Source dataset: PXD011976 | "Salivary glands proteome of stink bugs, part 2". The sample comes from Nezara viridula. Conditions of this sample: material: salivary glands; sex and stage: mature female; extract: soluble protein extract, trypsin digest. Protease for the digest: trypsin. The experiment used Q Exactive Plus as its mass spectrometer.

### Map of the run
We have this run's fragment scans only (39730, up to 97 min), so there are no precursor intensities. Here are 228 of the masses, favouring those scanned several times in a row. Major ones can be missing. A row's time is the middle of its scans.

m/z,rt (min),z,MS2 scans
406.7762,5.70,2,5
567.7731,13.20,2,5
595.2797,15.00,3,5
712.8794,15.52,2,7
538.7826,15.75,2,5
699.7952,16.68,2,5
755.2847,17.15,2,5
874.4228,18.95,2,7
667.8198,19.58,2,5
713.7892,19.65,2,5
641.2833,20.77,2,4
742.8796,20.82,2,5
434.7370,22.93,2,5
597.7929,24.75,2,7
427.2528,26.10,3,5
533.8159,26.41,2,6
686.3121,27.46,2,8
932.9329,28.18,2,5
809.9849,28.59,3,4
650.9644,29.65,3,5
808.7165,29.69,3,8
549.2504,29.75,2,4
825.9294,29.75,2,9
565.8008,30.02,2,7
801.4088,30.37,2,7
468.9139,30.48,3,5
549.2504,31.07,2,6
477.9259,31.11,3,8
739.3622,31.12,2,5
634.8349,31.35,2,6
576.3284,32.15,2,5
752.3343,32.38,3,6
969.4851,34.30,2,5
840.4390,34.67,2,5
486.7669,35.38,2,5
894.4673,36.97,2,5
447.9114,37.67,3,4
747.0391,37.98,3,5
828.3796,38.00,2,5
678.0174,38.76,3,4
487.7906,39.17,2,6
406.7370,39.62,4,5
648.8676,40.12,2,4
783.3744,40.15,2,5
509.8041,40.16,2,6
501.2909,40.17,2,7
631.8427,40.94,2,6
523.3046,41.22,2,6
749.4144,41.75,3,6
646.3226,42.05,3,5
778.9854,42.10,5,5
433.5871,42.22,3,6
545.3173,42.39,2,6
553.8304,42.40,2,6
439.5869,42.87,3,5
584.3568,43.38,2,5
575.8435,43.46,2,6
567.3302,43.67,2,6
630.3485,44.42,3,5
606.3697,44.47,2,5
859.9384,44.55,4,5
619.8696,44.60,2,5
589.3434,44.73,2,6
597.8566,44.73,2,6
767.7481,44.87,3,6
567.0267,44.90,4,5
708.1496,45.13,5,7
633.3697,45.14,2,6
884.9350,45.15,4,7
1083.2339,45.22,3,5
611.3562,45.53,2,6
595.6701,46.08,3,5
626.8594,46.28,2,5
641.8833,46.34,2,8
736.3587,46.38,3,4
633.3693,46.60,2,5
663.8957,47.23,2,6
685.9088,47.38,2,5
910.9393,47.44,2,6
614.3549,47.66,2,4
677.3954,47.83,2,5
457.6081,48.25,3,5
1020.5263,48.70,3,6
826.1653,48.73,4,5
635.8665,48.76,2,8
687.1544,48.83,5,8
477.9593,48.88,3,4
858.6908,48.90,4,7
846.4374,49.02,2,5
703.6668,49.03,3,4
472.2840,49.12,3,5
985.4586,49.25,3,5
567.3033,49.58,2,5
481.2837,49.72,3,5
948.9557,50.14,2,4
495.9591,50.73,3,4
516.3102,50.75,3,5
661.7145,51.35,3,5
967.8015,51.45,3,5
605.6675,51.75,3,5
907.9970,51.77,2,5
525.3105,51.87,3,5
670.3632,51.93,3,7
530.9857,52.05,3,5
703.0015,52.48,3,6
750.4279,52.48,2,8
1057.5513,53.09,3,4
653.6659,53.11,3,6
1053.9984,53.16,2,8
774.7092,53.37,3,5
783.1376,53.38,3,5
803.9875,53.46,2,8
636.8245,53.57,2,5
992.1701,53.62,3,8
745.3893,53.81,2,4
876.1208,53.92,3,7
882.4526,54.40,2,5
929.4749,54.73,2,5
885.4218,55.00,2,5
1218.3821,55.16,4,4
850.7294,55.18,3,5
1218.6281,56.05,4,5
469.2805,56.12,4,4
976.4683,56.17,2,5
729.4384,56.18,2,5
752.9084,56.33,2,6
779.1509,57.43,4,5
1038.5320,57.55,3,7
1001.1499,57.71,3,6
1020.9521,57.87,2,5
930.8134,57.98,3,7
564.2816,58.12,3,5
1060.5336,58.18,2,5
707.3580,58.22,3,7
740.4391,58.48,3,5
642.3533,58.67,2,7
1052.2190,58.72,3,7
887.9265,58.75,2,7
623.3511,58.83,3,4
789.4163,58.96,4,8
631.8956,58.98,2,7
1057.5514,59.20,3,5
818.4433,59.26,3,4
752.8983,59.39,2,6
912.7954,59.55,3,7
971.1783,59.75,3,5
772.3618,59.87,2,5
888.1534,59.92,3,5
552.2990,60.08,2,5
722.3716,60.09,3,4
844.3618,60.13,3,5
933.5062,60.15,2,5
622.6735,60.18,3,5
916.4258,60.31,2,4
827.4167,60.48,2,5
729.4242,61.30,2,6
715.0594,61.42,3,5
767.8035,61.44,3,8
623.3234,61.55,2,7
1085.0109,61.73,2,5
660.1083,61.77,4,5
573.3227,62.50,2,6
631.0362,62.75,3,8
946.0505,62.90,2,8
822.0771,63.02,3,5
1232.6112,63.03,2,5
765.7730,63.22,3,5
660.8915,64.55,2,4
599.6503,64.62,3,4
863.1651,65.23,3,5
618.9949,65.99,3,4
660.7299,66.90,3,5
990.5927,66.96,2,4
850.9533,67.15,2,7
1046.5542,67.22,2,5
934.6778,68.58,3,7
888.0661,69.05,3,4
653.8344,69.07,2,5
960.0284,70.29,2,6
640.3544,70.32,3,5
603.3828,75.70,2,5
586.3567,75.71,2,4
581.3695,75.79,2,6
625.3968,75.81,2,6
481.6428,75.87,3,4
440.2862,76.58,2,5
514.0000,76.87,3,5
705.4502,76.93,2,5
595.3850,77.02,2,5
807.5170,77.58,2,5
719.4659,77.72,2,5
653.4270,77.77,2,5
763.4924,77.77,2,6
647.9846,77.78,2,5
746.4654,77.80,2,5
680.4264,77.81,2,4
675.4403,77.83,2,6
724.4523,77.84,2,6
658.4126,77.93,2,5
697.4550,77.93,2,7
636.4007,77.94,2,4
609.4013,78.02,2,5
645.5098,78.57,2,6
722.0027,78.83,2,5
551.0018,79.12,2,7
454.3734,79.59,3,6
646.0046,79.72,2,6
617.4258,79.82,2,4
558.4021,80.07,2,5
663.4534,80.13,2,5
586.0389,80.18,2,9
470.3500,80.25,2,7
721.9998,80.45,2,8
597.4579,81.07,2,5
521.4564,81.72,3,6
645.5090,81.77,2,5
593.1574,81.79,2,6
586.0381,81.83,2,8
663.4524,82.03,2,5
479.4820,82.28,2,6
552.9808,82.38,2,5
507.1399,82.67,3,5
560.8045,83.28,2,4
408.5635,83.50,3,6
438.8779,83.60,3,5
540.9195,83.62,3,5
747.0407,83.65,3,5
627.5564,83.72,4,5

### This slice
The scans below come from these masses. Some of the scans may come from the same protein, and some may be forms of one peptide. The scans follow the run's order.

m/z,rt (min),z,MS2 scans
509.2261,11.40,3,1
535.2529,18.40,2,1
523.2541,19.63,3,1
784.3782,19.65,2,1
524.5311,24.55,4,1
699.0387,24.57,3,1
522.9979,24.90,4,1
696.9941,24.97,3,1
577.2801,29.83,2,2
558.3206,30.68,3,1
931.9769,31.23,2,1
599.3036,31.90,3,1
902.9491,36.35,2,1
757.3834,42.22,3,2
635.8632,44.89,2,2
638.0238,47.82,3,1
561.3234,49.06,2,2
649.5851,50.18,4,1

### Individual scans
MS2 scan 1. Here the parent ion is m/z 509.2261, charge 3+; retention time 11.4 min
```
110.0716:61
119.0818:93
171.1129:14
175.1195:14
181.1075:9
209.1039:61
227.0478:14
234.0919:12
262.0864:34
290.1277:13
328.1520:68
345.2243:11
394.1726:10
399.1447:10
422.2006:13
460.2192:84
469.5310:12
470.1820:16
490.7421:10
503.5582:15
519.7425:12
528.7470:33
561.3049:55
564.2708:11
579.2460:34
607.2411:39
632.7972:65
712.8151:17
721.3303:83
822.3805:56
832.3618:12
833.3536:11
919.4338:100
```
Peak annotations: 175.12 y1 +R, 345.22 y3 +AV, 561.30 y5 +SE, 721.33 y6 +C[+57.0215], 822.38 y7 +T, 919.43 y8 +P, 460.22 y8++, 528.75 y9++ +H, 564.27 y10++ +A, 632.80 y11++ +H, 422.20 y11+++, 712.82 y12++ +C[+57.0215], 262.09 b2 +TC[+57.0215], 399.14 b3 +H, 470.18 b4 +A, 607.24 b5 +H, 519.74 y9-H2O++, 394.17 b7-H2O++, 234.09 a2, 579.25 a5, 171.11 internal-AV, 181.11 internal-HA-CO, 209.10 internal-HA, 110.07 Imm-H
Shortlist: {"TC[+57.0215]HAHPTC[+57.0215]SEAVR": "99%"}
Protein: Dihydrolipoyl dehydrogenase (NEZAVI_LOCUS5887, A0A9P0H571)

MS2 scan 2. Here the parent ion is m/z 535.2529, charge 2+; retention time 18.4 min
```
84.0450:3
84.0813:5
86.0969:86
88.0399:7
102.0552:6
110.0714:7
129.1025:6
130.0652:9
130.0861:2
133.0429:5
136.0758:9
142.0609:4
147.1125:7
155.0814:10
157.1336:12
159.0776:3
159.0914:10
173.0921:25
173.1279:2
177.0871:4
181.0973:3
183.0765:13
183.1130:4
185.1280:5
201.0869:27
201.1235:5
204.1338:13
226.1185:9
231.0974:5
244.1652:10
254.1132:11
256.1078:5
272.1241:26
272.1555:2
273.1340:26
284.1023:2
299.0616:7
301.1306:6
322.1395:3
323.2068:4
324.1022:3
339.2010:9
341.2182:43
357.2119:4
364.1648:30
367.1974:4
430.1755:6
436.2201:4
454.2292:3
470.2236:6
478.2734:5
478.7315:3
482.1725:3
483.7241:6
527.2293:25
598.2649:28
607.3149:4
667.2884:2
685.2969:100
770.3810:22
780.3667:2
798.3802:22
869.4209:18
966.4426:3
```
Peak annotations: 147.11 y1 +K, 204.13 y2 +G, 364.16 y3 +C[+57.0215], 527.23 y4 +Y, 598.26 y5 +A, 685.30 y6 +S, 798.38 y7 +L, 869.42 y8 +A, 201.09 b2 +EA, 272.12 b3 +A, 129.10 y1-H2O, 130.09 y1-NH3, 667.29 y6-H2O, 780.37 y7-H2O, 183.08 b2-H2O, 254.11 b3-H2O, 367.20 b4-H2O, 454.23 b5-H2O, 102.06 a1, 173.09 a2, 157.13 internal-AL-CO, 159.08 internal-SA, 173.13 internal-LS-CO, 183.11 internal-LS-H2O, 185.13 internal-AL, 201.12 internal-LS, 322.14 internal-SAY, 324.10 internal-YC[+57.0215], 482.17 internal-SAYC[+57.0215], 84.05 Imm-E-H2O, 84.08 Imm-K-NH3, 86.10 Imm-L/I, 133.04 Imm-C(cam), 136.08 Imm-Y
Shortlist: {"EAALSAYC[+57.0215]GK": "99%"}
Protein: Dihydrolipoyl dehydrogenase (NEZAVI_LOCUS5887, A0A9P0H571)

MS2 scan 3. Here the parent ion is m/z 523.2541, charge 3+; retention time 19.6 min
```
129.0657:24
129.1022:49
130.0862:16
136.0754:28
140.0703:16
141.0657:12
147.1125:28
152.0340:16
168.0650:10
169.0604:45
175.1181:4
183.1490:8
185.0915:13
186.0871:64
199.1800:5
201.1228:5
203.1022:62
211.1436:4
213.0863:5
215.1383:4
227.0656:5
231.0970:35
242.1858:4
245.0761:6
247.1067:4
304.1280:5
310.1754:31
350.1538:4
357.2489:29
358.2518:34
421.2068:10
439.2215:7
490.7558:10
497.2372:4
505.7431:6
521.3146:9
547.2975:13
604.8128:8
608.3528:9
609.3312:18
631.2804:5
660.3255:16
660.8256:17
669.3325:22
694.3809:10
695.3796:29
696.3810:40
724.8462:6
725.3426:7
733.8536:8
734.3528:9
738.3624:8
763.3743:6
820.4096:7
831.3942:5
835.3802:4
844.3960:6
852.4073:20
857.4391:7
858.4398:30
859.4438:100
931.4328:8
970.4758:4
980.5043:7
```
Peak annotations: 147.11 y1 +K, 310.18 y2 +Y, 439.22 y3 +E, 609.33 y5 +GI, 738.36 y6 +E, 852.41 y7 +N, 980.50 y8 +K, 490.76 y8++, 547.30 y9++ +L, 604.81 y10++ +D, 669.33 y11++ +E, 733.85 y12++ +E, 231.10 b2 +TE, 129.10 y1-H2O, 130.09 y1-NH3, 421.21 y3-H2O, 835.38 y7-NH3, 660.33 y11-H2O++, 660.83 y11-NH3++, 724.85 y12-H2O++, 725.34 y12-NH3++, 213.09 b2-H2O, 203.10 a2, 136.08 Imm-Y, 734.35 y12++ isotope
Shortlist: {"TEEDLKNEGIEYK": "99%"}
Protein: Dihydrolipoyl dehydrogenase (NEZAVI_LOCUS5887, A0A9P0H571)

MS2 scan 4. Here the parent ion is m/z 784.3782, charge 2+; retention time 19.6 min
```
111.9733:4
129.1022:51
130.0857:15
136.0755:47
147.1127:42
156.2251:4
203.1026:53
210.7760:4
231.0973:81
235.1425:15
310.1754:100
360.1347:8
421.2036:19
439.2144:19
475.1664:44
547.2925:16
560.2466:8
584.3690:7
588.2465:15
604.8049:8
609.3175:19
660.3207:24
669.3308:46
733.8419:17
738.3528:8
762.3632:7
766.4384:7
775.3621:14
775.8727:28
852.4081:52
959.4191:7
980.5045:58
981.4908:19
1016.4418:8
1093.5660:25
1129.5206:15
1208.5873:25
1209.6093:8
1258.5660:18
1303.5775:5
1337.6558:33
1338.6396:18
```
The same neutral mass as scan 3, at another charge and at about the same time. The peaks in common include that scan's y5, y6, y7, y8, y9++, y10++, y11++ and y12++.
Peak annotations: 147.11 y1 +K, 310.18 y2 +Y, 439.21 y3 +E, 609.32 y5 +GI, 738.35 y6 +E, 852.41 y7 +N, 980.50 y8 +K, 1093.57 y9 +L, 547.29 y9++, 1208.59 y10 +D, 604.80 y10++, 1337.66 y11 +E, 669.33 y11++, 733.84 y12++ +E, 231.10 b2 +TE, 360.13 b3 +E, 475.17 b4 +D, 588.25 b5 +L, 959.42 b8 +KNE, 1016.44 b9 +G, 1129.52 b10 +I, 1258.57 b11 +E, 129.10 y1-H2O, 130.09 y1-NH3, 421.20 y3-H2O, 660.32 y11-H2O++, 203.10 a2, 560.25 a5, 775.36 prec-H2O++, 775.87 prec-NH3++, 136.08 Imm-Y
Shortlist: {"TEEDLKNEGIEYK": "99%"}
Protein: Dihydrolipoyl dehydrogenase (NEZAVI_LOCUS5887, A0A9P0H571)

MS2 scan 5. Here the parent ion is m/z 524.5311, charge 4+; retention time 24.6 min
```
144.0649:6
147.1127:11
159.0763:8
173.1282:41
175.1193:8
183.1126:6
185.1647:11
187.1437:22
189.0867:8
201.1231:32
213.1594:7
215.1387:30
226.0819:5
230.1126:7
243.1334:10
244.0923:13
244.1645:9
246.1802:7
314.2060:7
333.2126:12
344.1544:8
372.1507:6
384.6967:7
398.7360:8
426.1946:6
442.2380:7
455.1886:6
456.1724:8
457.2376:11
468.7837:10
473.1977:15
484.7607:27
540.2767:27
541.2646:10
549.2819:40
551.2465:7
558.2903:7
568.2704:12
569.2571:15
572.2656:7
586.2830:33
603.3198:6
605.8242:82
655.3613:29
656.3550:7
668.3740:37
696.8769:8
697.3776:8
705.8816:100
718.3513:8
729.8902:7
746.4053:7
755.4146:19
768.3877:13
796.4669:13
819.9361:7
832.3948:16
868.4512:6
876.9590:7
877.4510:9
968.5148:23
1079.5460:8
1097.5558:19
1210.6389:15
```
Peak annotations: 147.11 y1 +K, 246.18 y2 +V, 333.21 y3 +S, 668.37 y6 +PTH, 796.47 y7 +K, 398.74 y7++, 968.51 y9 +GD, 484.76 y9++, 1097.56 y10 +E, 549.28 y10++, 1210.64 y11 +L, 605.82 y11++, 655.36 y12++ +V, 705.88 y13++ +T, 755.41 y14++ +V, 819.94 y15++ +E, 876.96 y16++ +N, 215.14 b2 +IT, 457.24 b5 +GAN, 586.28 b6 +E, 1079.55 y10-H2O, 540.28 y10-H2O++, 696.88 y13-H2O++, 746.41 y14-H2O++, 568.27 b6-H2O, 569.26 b6-NH3, 768.39 b8-H2O, 187.14 a2, 244.16 a3, 558.29 a6, 159.08 internal-TG, 173.13 internal-VT-CO, 183.11 internal-VT-H2O, 185.16 internal-VL-CO, 201.12 internal-VT, 213.16 internal-VL, 226.08 internal-NE-H2O, 230.11 internal-TGA, 243.13 internal-LE, 244.09 internal-NE, 314.21 internal-TVL, 344.15 internal-TGAN, 372.15 internal-GANE, 697.38 y13-H2O++ isotope
Shortlist: {"ITGANEVTVLEGDKPTHSVK": "99%"}
Protein: Dihydrolipoyl dehydrogenase (NEZAVI_LOCUS5887, A0A9P0H571)

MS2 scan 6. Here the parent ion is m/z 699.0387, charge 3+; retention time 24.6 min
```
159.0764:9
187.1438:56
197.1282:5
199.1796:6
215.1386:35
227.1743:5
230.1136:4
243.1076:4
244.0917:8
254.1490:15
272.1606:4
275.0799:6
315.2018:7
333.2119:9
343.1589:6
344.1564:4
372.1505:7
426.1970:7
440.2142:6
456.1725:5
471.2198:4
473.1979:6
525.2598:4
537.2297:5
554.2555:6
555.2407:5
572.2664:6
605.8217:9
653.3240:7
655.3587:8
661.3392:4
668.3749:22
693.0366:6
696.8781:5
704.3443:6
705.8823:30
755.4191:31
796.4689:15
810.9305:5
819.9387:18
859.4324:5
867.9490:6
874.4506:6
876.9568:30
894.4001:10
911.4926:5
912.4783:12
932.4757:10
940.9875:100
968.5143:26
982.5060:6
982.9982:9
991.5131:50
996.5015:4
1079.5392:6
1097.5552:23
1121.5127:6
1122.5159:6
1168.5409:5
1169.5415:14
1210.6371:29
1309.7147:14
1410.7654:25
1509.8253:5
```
Same neutral mass as scan 5, in a different charge state and at about the same time. Recurring here: scan 5's y10, y11, y11++, y12++, y13++, y14++, y15++ and y16++.
Peak annotations: 333.21 y3 +SVK, 668.37 y6 +PTH, 796.47 y7 +K, 911.49 y8 +D, 968.51 y9 +G, 1097.56 y10 +E, 1210.64 y11 +L, 605.82 y11++, 1309.71 y12 +V, 655.36 y12++, 1410.77 y13 +T, 705.88 y13++, 1509.83 y14 +V, 755.42 y14++, 819.94 y15++ +E, 876.96 y16++ +N, 912.48 y17++ +A, 940.99 y18++ +G, 991.51 y19++ +T, 661.34 y19+++, 215.14 b2 +IT, 272.16 b3 +G, 315.20 y3-H2O, 1079.54 y10-H2O, 696.88 y13-H2O++, 810.93 y15-H2O++, 867.95 y16-H2O++, 932.48 y18-NH3++, 982.51 y19-H2O++, 983.00 y19-NH3++, 197.13 b2-H2O, 254.15 b3-H2O, 440.21 b5-NH3, 187.14 a2, 693.04 prec-H2O+++, 159.08 internal-TG, 230.11 internal-TGA, 243.11 internal-GAN, 244.09 internal-NE, 343.16 internal-NEV, 344.16 internal-TGAN, 372.15 internal-GANE
Shortlist: {"ITGANEVTVLEGDKPTHSVK": "99%"}
Protein: Dihydrolipoyl dehydrogenase (NEZAVI_LOCUS5887, A0A9P0H571)

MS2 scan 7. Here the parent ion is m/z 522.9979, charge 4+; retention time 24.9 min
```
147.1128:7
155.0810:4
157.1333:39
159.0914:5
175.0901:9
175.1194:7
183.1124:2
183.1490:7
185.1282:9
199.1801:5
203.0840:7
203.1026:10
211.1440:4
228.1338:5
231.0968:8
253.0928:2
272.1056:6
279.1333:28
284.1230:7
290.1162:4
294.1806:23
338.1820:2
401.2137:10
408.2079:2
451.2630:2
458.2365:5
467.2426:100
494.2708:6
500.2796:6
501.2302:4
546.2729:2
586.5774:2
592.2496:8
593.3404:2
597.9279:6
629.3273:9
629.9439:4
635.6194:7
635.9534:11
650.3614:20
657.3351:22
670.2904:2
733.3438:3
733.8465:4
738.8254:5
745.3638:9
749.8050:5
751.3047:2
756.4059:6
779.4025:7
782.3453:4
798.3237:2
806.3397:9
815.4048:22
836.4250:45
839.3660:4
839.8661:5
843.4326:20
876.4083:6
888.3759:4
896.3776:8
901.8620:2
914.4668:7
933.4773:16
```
Peak annotations: 147.11 y1 +K, 294.18 y2 +F, 546.27 y4 +HD, 745.36 y6 +AQ, 876.41 y7 +M, 670.29 y10++ +YYH, 738.83 y11++ +H, 782.35 y12++ +S, 839.37 y13++ +N, 896.38 y14++ +N, 597.93 y14+++, 635.62 y15+++ +L, 185.13 b2 +AL, 157.13 a2, 635.95 y15+++ isotope, 839.87 y13++ isotope
Shortlist: {"ALLNNSHYYHMAQHDFK": "99%"}
Protein: Dihydrolipoyl dehydrogenase (NEZAVI_LOCUS5887, A0A9P0H571)
Further peaks fit a co-eluting peptide: LPGEGAALYR, charge 2, m/z 523.79; its peaks: 175.12 y1, 211.14 b2, 338.18 y2, 451.26 y3, 593.34 y5, 650.36 y6, 779.40 y7, 836.43 y8, 933.48 y9

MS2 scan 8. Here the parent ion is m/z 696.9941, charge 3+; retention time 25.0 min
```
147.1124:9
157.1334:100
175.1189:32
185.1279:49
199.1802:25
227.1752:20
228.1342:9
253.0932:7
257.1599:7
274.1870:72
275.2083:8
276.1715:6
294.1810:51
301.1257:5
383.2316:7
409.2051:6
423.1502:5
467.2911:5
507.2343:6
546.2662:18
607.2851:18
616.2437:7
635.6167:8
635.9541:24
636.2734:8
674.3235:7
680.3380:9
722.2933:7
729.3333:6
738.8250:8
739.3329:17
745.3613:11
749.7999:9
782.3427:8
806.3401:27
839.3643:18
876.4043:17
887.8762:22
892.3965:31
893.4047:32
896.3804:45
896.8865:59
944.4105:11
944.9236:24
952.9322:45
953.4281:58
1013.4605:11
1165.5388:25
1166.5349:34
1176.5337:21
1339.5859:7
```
Same neutral mass as scan 7, at another charge and at about the same time. Recurring here: scan 7's y4, y6, y7, y11++, y12++, y13++, y14++ and y15+++.
Peak annotations: 147.11 y1 +K, 294.18 y2 +F, 409.21 y3 +D, 546.27 y4 +H, 674.32 y5 +Q, 745.36 y6 +A, 876.40 y7 +M, 1013.46 y8 +H, 507.23 y8++, 1176.53 y9 +Y, 1339.59 y10 +Y, 738.83 y11++ +H, 782.34 y12++ +S, 839.36 y13++ +N, 896.38 y14++ +N, 952.93 y15++ +L, 635.62 y15+++, 185.13 b2 +AL, 607.29 b10++, 276.17 y2-H2O, 887.88 y14-NH3++, 944.41 y15-NH3++, 157.13 a2, 199.18 internal-LL-CO, 227.18 internal-LL, 228.13 internal-LN, 253.09 internal-HD, 896.89 y14++ isotope, 953.43 y15++ isotope
Shortlist: {"ALLNNSHYYHMAQHDFK": "99%"}
Protein: Dihydrolipoyl dehydrogenase (NEZAVI_LOCUS5887, A0A9P0H571)

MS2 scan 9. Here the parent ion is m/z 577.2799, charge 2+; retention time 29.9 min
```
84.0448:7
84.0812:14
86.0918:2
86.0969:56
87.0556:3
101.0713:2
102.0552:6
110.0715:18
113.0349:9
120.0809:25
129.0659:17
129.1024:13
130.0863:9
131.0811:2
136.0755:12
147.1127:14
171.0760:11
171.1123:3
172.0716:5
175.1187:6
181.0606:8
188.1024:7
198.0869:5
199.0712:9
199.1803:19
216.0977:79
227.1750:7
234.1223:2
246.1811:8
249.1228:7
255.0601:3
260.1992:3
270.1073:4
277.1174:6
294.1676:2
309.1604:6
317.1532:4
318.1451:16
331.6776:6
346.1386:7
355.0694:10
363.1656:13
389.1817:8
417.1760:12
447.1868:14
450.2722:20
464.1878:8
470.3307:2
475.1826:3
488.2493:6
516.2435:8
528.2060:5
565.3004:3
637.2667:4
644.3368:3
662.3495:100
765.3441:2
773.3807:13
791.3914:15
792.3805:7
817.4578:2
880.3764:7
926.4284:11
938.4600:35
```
Peak annotations: 147.11 y1 +K, 246.18 y2 +V, 450.27 y4 +GF, 565.30 y5 +D, 662.35 y6 +P, 331.68 y6++, 791.39 y7 +E, 938.46 y8 +F, 216.10 b2 +TN, 363.17 b3 +F, 129.10 y1-H2O, 130.09 y1-NH3, 644.34 y6-H2O, 773.38 y7-H2O, 198.09 b2-H2O, 199.07 b2-NH3, 346.14 b3-NH3, 475.18 b4-NH3, 188.10 a2, 249.12 internal-FE-CO, 270.11 internal-PDG, 277.12 internal-FE, 417.18 internal-PDGF, 516.24 internal-PDGFV, 84.04 Imm-E-H2O, 84.08 Imm-K-NH3, 87.06 Imm-N, 102.06 Imm-E, 120.08 Imm-F
Shortlist: {"TNFEPDGFVK": "99%"}
Protein: Dihydrolipoyl dehydrogenase (NEZAVI_LOCUS5887, A0A9P0H571)

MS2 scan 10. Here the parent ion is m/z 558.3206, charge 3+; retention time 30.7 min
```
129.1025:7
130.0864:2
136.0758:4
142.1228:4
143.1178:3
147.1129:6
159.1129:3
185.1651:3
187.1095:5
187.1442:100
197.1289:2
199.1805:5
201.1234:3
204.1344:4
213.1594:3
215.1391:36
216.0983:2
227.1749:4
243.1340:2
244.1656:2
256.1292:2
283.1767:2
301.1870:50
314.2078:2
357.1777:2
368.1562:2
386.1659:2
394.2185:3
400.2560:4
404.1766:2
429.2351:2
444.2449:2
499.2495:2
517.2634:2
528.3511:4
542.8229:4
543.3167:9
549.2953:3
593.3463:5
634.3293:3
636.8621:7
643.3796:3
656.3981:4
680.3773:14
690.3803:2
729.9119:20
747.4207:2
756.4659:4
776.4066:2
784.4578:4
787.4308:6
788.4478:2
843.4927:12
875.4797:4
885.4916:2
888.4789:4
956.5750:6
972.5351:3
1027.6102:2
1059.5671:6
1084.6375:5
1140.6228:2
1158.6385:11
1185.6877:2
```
Peak annotations: 147.11 y1 +K, 204.13 y2 +G, 301.19 y3 +P, 400.26 y4 +V, 528.35 y5 +K, 643.38 y6 +D, 756.47 y7 +L, 843.49 y8 +S, 956.58 y9 +L, 1027.61 y10 +A, 1084.64 y11 +G, 542.82 y11++, 1185.69 y12 +T, 593.35 y12++, 636.86 y13++ +S, 680.38 y14++ +S, 729.91 y15++ +V, 215.14 b2 +TI, 314.21 b3 +V, 129.10 y1-H2O, 130.09 y1-NH3, 187.11 y2-NH3, 283.18 y3-H2O, 197.13 b2-H2O, 187.14 a2, 185.17 internal-IV-CO, 201.12 internal-LS, 213.16 internal-IV, 429.24 internal-LSLD, 444.24 internal-SLDK
Shortlist: {"TIVSSTGALSLDKVPGK": "99%"}
Protein: Dihydrolipoyl dehydrogenase (NEZAVI_LOCUS5887, A0A9P0H571)

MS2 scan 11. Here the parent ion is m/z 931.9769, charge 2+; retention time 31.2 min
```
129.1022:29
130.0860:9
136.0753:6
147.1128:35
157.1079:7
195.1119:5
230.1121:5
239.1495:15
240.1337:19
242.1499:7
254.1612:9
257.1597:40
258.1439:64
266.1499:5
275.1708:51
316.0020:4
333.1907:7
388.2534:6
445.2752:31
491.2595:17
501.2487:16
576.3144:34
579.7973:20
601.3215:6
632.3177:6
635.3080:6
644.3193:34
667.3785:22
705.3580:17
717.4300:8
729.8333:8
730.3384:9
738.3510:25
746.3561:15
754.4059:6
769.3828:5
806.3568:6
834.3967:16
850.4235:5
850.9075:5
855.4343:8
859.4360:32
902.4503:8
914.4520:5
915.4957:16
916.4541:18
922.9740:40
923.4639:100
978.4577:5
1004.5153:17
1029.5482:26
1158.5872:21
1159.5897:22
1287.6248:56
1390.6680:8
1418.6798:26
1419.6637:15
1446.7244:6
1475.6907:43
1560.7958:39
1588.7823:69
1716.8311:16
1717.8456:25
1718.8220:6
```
Peak annotations: 147.11 y1 +K, 275.17 y2 +Q, 388.25 y3 +I, 445.28 y4 +G, 576.31 y5 +M, 705.36 y6 +E, 834.40 y7 +E, 1004.52 y9 +GL, 1446.72 y13, 254.16 b2 +RP, 632.32 b5 +YTN, 746.36 b6 +N, 859.44 b7 +L, 916.45 b8 +G, 1029.55 b9 +L, 1158.59 b10 +E, 579.80 b10++, 1287.62 b11 +E, 644.32 b11++, 1418.68 b12 +M, 1475.69 b13 +G, 738.35 b13++, 1588.78 b14 +I, 1716.83 b15 +Q, 129.10 y1-H2O, 130.09 y1-NH3, 257.16 y2-H2O, 258.14 y2-NH3, 501.25 b4-NH3, 635.31 b11-H2O++, 729.83 b13-NH3++, 1390.67 a12, 922.97 prec-H2O++, 923.46 prec-NH3++, 242.15 internal-IQ, 136.08 Imm-Y, 730.34 b13-NH3++ isotope, 1159.59 b10 isotope, 1717.85 b15 isotope
Shortlist: {"RPYTNNLGLEEMGIQK": "99%"}
Protein: Dihydrolipoyl dehydrogenase (NEZAVI_LOCUS5887, A0A9P0H571)

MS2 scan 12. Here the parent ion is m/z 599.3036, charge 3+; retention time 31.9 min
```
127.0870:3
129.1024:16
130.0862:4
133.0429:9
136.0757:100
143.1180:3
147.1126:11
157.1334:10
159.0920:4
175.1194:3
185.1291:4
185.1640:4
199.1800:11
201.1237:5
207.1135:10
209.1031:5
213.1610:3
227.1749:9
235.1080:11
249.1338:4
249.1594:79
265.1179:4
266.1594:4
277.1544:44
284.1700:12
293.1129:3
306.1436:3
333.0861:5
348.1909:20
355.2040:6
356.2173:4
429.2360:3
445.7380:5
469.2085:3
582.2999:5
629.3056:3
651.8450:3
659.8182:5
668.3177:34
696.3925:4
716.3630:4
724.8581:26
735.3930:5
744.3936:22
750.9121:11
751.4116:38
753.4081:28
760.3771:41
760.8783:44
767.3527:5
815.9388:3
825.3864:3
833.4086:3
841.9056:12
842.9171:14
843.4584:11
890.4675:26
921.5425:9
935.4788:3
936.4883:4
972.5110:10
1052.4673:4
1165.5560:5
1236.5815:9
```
Peak annotations: 147.11 y1 +K, 284.17 y2 +H, 355.20 y3 +A, 696.39 y6 +PML, 753.41 y7 +G, 890.47 y8 +H, 445.74 y8++, 582.30 y10++ +C[+57.0215]I, 668.32 y12++ +GD, 724.86 y13++ +I, 760.38 y14++ +A, 841.91 y15++ +Y, 277.15 b2 +IY, 348.19 b3 +A, 129.10 y1-H2O, 130.09 y1-NH3, 266.16 y2-H2O, 833.41 y15-NH3++, 249.16 a2, 157.13 internal-AI-CO, 185.13 internal-AI, 207.11 internal-YA-CO, 209.10 internal-AH, 235.11 internal-YA, 333.09 internal-GDC[+57.0215], 133.04 Imm-C(cam), 136.08 Imm-Y, 760.88 y14++ isotope
Shortlist: {"IYAIGDC[+57.0215]IHGPMLAHK": "99%"}
Protein: Dihydrolipoyl dehydrogenase (NEZAVI_LOCUS5887, A0A9P0H571)

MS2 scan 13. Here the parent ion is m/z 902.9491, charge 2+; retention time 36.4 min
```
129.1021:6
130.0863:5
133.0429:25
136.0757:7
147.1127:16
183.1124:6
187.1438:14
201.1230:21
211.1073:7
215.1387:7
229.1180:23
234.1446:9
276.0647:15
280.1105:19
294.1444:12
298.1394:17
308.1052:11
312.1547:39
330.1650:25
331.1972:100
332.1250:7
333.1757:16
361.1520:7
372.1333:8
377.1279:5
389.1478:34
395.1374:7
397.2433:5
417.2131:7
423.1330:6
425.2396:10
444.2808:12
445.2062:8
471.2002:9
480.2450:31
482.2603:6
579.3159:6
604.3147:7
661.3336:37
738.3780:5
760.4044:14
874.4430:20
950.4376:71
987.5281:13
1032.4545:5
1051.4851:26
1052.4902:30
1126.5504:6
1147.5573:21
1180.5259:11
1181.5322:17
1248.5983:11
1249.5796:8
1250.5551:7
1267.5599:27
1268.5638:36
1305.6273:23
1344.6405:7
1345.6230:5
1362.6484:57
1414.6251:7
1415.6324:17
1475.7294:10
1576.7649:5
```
Peak annotations: 147.11 y1 +K, 234.14 y2 +S, 331.20 y3 +P, 444.28 y4 +I, 604.31 y5 +C[+57.0215], 661.33 y6 +G, 760.40 y7 +V, 874.44 y8 +N, 987.53 y9 +L, 1147.56 y10 +C[+57.0215], 1248.60 y11 +T, 1305.63 y12 +G, 1362.65 y13 +G, 1475.73 y14 +L, 229.12 b2 +EV, 330.17 b3 +T, 129.10 y1-H2O, 130.09 y1-NH3, 1344.64 y13-H2O, 1345.62 y13-NH3, 211.11 b2-H2O, 312.15 b3-H2O, 425.24 b4-H2O, 482.26 b5-H2O, 1126.55 b11-H2O, 201.12 a2, 187.14 internal-TL-CO, 215.14 internal-TL, 133.04 Imm-C(cam)
Shortlist: {"EVTLGGTC[+57.0215]LNVGC[+57.0215]IPSK": "99%"}
Protein: Dihydrolipoyl dehydrogenase (NEZAVI_LOCUS5887, A0A9P0H571)
Further peaks fit a co-eluting peptide: IDC[+57.0215]FSETPC[+57.0215]NVFGEK, charge 2, m/z 901.89; its peaks: 333.18 y3, 389.15 b3, 480.25 y4, 579.32 y5, 950.44 y8, 1051.49 y9, 1180.53 y10, 1267.56 y11, 1414.63 y12

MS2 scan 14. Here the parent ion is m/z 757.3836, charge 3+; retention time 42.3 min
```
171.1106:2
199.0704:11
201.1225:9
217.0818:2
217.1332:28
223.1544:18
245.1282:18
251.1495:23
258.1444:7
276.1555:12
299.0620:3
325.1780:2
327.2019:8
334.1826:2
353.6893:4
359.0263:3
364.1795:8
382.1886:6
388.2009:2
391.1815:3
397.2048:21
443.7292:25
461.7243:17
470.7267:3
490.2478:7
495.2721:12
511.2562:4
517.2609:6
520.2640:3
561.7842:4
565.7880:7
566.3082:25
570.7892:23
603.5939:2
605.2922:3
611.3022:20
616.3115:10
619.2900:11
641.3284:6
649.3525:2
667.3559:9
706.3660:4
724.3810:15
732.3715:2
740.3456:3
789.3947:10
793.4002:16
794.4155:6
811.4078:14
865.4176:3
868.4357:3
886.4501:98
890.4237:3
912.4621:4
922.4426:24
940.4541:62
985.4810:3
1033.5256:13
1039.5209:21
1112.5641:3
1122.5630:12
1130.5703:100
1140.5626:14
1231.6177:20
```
Peak annotations: 276.16 y2 +EK, 391.18 y3 +D, 490.25 y4 +V, 619.29 y5 +E, 732.37 y6 +I, 789.39 y7 +G, 886.45 y8 +P, 443.73 y8++, 1033.53 y9 +F, 517.26 y9++, 1130.57 y10 +P, 565.79 y10++, 1231.62 y11 +T, 616.31 y11++, 251.15 b2 +HI, 382.19 b3 +M, 495.27 b4 +I, 566.31 b5 +A, 667.36 b6 +T, 334.18 b6++, 724.38 b7 +G, 811.41 b8 +S, 940.45 b9 +E, 470.73 b9++, 1039.52 b10 +V, 520.26 b10++, 1140.56 b11 +T, 570.79 b11++, 258.14 y2-H2O, 868.44 y8-H2O, 1112.56 y10-H2O, 364.18 b3-H2O, 649.35 b6-H2O, 325.18 b6-H2O++, 706.37 b7-H2O, 353.69 b7-H2O++, 793.40 b8-H2O, 397.20 b8-H2O++, 922.44 b9-H2O, 461.72 b9-H2O++, 511.26 b10-H2O++, 1122.56 b11-H2O, 561.78 b11-H2O++, 223.15 a2, 912.46 a9, 171.11 internal-GI, 199.07 internal-SE-H2O, 201.12 internal-VT, 217.08 internal-SE, 217.13 internal-PF-CO, 245.13 internal-PF, 611.30 internal-PGIEVD, 641.33 internal-PFPGIE
Shortlist: {"HIMIATGSEVTPFPGIEVDEK": "99%"}
Protein: Dihydrolipoyl dehydrogenase (NEZAVI_LOCUS5887, A0A9P0H571)

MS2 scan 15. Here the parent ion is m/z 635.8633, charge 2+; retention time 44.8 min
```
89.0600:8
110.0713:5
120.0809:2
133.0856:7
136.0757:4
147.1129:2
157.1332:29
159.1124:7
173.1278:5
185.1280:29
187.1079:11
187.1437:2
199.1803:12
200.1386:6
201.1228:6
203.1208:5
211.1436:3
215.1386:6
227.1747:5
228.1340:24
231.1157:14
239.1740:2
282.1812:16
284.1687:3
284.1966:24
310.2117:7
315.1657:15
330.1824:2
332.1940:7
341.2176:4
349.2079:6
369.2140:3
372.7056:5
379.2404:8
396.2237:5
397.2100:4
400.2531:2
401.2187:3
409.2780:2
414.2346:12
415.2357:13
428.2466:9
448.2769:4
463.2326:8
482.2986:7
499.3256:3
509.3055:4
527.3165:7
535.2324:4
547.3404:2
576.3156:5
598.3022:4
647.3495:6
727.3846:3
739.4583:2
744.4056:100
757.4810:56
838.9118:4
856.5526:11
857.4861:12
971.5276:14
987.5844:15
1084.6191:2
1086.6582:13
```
Peak annotations: 147.11 y1 +K, 332.19 y3 +NA, 463.23 y4 +M, 576.32 y5 +L, 647.35 y6 +A, 744.41 y7 +P, 372.71 y7++, 857.49 y8 +L, 971.53 y9 +N, 1084.62 y10 +L, 187.11 b2 +VS, 414.23 b4 +LN, 527.32 b5 +L, 200.14 y2-H2O, 201.12 y2-NH3, 315.17 y3-NH3, 727.38 y7-NH3, 282.18 b3-H2O, 396.22 b4-H2O, 397.21 b4-NH3, 509.31 b5-H2O, 159.11 a2, 499.33 a5, 341.22 internal-LNL, 428.25 internal-SLNL, 598.30 internal-PALMNA
Shortlist: {"VSLNLPALMNAK": "99%"}
Protein: Dihydrolipoyl dehydrogenase (NEZAVI_LOCUS5887, A0A9P0H571)

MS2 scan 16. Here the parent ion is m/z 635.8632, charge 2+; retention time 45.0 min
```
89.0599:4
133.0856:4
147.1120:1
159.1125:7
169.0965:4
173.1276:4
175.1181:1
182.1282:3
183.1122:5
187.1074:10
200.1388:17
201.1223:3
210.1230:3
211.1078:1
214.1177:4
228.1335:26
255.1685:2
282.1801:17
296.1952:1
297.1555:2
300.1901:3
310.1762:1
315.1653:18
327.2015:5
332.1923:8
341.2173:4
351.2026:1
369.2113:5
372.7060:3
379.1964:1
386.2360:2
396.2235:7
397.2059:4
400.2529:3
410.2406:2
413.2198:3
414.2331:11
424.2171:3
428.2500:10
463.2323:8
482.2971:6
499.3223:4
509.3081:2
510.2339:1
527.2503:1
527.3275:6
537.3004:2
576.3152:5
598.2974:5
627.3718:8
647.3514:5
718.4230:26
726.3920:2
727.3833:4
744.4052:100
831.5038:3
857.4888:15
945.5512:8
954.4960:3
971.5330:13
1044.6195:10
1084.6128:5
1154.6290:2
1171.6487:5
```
Same precursor as scan 15 and at about the same time. Recurring here: scan 15's y4, y5, y6, y7, y7++, y8, y9 and y10.
Peak annotations: 147.11 y1 +K, 332.19 y3 +NA, 463.23 y4 +M, 576.32 y5 +L, 647.35 y6 +A, 744.41 y7 +P, 372.71 y7++, 857.49 y8 +L, 971.53 y9 +N, 1084.61 y10 +L, 1171.65 y11 +S, 187.11 b2 +VS, 300.19 b3 +L, 414.23 b4 +N, 200.14 y2-H2O, 201.12 y2-NH3, 315.17 y3-NH3, 727.38 y7-NH3, 954.50 y9-NH3, 1154.63 y11-NH3, 169.10 b2-H2O, 282.18 b3-H2O, 396.22 b4-H2O, 397.21 b4-NH3, 509.31 b5-H2O, 159.11 a2, 386.24 a4, 341.22 internal-LNL, 413.22 internal-PALM, 428.25 internal-SLNL, 598.30 internal-PALMNA
Shortlist: {"VSLNLPALMNAK": "99%"}
Protein: Dihydrolipoyl dehydrogenase (NEZAVI_LOCUS5887, A0A9P0H571)
Further peaks fit a co-eluting peptide: QVVNIPSFIVR, charge 2, m/z 636.38; its peaks: 175.12 y1, 228.13 b2, 327.20 b3, 718.42 y6, 831.50 y7, 945.55 y8, 1044.62 y9

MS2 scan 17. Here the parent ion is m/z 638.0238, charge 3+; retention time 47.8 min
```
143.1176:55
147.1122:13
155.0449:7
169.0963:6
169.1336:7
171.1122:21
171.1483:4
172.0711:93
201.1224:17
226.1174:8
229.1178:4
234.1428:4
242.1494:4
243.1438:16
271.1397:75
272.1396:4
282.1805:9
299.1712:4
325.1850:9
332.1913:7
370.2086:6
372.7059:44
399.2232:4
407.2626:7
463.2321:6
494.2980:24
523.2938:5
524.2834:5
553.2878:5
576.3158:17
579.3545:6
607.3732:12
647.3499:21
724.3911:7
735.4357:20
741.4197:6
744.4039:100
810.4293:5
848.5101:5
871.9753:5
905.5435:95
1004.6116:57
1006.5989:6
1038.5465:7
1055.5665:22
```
Compared with scan 15, the neutral mass is about 641.34 Da heavier. Recurring here: scan 15's y1, y3, y4, y5, y6, y7 and y7++. Shifted by that mass: that scan's b4 to 1055.57 (b10 here).
Peak annotations: 147.11 y1 +K, 332.19 y3 +NA, 463.23 y4 +M, 576.32 y5 +L, 647.35 y6 +A, 744.40 y7 +P, 372.71 y7++, 171.11 b2 +GI, 399.22 b4 +EV, 1055.57 b10, 201.12 y2-NH3, 724.39 b7-NH3, 810.43 b8-H2O, 1038.55 b10-NH3, 143.12 a2, 169.10 internal-PA, 229.12 internal-EV, 282.18 internal-LPA, 325.19 internal-NLP
Shortlist: {"GIEVDKVSLNLPALMNAK": "99%"}
Protein: Dihydrolipoyl dehydrogenase (NEZAVI_LOCUS5887, A0A9P0H571)

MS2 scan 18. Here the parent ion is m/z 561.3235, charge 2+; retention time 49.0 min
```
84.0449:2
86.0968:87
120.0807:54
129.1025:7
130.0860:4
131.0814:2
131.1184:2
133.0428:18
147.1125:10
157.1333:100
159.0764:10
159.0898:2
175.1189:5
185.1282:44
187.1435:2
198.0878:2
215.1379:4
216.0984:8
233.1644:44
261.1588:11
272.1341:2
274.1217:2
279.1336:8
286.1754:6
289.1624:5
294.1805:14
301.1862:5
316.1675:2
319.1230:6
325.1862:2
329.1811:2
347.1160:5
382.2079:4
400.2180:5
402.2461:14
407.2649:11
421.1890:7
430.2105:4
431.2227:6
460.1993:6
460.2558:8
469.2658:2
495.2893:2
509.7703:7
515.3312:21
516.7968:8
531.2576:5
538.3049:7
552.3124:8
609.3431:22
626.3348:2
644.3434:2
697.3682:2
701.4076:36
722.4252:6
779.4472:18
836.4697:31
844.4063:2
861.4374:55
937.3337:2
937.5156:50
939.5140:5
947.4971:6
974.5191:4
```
Peak annotations: 147.11 y1 +K, 294.18 y2 +F, 407.26 y3 +L, 538.30 y4 +M, 609.34 y5 +A, 722.43 y6 +I, 779.45 y7 +G, 836.47 y8 +G, 937.52 y9 +T, 469.27 y9++, 185.13 b2 +AL, 286.18 b3 +T, 400.22 b5 +GG, 129.10 y1-H2O, 130.09 y1-NH3, 460.26 y9-H2O++, 516.80 y10-H2O++, 325.19 b4-H2O, 382.21 b5-H2O, 495.29 b6-H2O, 697.37 b8-H2O, 157.13 a2, 552.31 prec-H2O++, 131.08 internal-TG-CO, 159.08 internal-TG, 187.14 internal-LT-CO, 198.09 internal-TGG-H2O, 215.14 internal-LT, 216.10 internal-TGG, 316.17 internal-IAM, 329.18 internal-LTGG, 86.10 Imm-L/I, 120.08 Imm-F
Shortlist: {"ALTGGIAMLFK": "99%"}
Protein: Dihydrolipoyl dehydrogenase (NEZAVI_LOCUS5887, A0A9P0H571)
Further peaks fit a co-eluting peptide: FLC[+57.0215]WLLNR, charge 2, m/z 561.30; its peaks: 175.12 y1, 261.16 b2, 289.16 y2, 402.25 y3, 421.19 b3, 515.33 y4, 701.41 y5, 861.44 y6, 974.52 y7

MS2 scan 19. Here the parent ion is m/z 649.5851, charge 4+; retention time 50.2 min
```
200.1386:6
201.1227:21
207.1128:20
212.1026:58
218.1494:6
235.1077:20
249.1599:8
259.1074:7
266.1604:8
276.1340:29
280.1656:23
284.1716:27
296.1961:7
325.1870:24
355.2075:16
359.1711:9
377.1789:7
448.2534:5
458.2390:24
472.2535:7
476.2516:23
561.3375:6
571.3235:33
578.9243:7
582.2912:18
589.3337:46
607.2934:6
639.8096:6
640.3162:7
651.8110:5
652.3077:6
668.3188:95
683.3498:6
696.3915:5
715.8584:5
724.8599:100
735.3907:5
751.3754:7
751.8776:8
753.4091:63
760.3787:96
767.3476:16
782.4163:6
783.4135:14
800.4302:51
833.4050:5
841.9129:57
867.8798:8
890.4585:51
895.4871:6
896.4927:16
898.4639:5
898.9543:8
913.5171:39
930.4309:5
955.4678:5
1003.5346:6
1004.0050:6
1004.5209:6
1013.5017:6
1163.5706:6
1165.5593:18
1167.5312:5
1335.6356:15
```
Compared with scan 12, this peptide measures about 799.42 Da heavier. Recurring here: scan 12's y6, y7, y8, y10++, y12++, y13++, y14++ and y15++.
Peak annotations: 284.17 y2 +HK, 355.21 y3 +A, 696.39 y6 +PML, 753.41 y7 +G, 890.46 y8 +H, 1003.53 y9 +I, 1163.57 y10 +C[+57.0215], 582.29 y10++, 639.81 y11++ +D, 1335.64 y12 +G, 668.32 y12++, 724.86 y13++ +I, 760.38 y14++ +A, 841.91 y15++ +Y, 898.46 y16++ +I, 955.47 y17++ +N, 1004.01 y18++ +P, 276.13 b2 +FQ, 377.18 b3 +T, 476.25 b4 +V, 589.33 b5 +I, 800.43 b7 +PN, 913.52 b8 +I, 266.16 y2-H2O, 715.86 y13-H2O++, 751.38 y14-H2O++, 751.88 y14-NH3++, 833.41 y15-NH3++, 259.11 b2-NH3, 359.17 b3-H2O, 458.24 b4-H2O, 571.32 b5-H2O, 782.42 b7-H2O, 783.41 b7-NH3, 895.49 b8-H2O, 896.49 b8-NH3, 448.25 a4, 561.34 a5, 201.12 internal-TV, 207.11 internal-YA-CO, 212.10 internal-PN, 235.11 internal-YA, 325.19 internal-IPN, 640.32 y11++ isotope
Shortlist: {"FQTVIPNIYAIGDC[+57.0215]IHGPMLAHK": "99%"}
Protein: Dihydrolipoyl dehydrogenase (NEZAVI_LOCUS5887, A0A9P0H571)

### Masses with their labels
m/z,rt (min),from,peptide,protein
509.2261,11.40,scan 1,TC[+57.0215]HAHPTC[+57.0215]SEAVR,Dihydrolipoyl dehydrogenase (A0A9P0H571)
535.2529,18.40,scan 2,EAALSAYC[+57.0215]GK,Dihydrolipoyl dehydrogenase (A0A9P0H571)
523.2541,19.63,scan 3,TEEDLKNEGIEYK,Dihydrolipoyl dehydrogenase (A0A9P0H571)
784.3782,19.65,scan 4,TEEDLKNEGIEYK,Dihydrolipoyl dehydrogenase (A0A9P0H571)
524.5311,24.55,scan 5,ITGANEVTVLEGDKPTHSVK,Dihydrolipoyl dehydrogenase (A0A9P0H571)
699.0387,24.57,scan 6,ITGANEVTVLEGDKPTHSVK,Dihydrolipoyl dehydrogenase (A0A9P0H571)
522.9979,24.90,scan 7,ALLNNSHYYHMAQHDFK,Dihydrolipoyl dehydrogenase (A0A9P0H571)
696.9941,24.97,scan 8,ALLNNSHYYHMAQHDFK,Dihydrolipoyl dehydrogenase (A0A9P0H571)
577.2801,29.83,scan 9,TNFEPDGFVK,Dihydrolipoyl dehydrogenase (A0A9P0H571)
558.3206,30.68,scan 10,TIVSSTGALSLDKVPGK,Dihydrolipoyl dehydrogenase (A0A9P0H571)
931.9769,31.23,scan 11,RPYTNNLGLEEMGIQK,Dihydrolipoyl dehydrogenase (A0A9P0H571)
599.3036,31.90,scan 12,IYAIGDC[+57.0215]IHGPMLAHK,Dihydrolipoyl dehydrogenase (A0A9P0H571)
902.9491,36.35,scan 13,EVTLGGTC[+57.0215]LNVGC[+57.0215]IPSK,Dihydrolipoyl dehydrogenase (A0A9P0H571)
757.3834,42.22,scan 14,HIMIATGSEVTPFPGIEVDEK,Dihydrolipoyl dehydrogenase (A0A9P0H571)
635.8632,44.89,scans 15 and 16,VSLNLPALMNAK,Dihydrolipoyl dehydrogenase (A0A9P0H571)
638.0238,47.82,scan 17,GIEVDKVSLNLPALMNAK,Dihydrolipoyl dehydrogenase (A0A9P0H571)
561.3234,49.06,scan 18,ALTGGIAMLFK,Dihydrolipoyl dehydrogenase (A0A9P0H571)
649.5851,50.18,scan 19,FQTVIPNIYAIGDC[+57.0215]IHGPMLAHK,Dihydrolipoyl dehydrogenase (A0A9P0H571)

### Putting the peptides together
- Scans 1, 2, 3, 4, 5, 6, 7, 8, 9, 10, 11, 12, 13, 14, 15, 16, 17, 18 and 19: 15 peptides of Dihydrolipoyl dehydrogenase (NEZAVI_LOCUS5887, A0A9P0H571). These scans cover residues 77-110, 113-130, 136-146, 159-178, 181-218, 319-334, 346-368, 408-420, 434-443 and 486-508 of its 513 residues.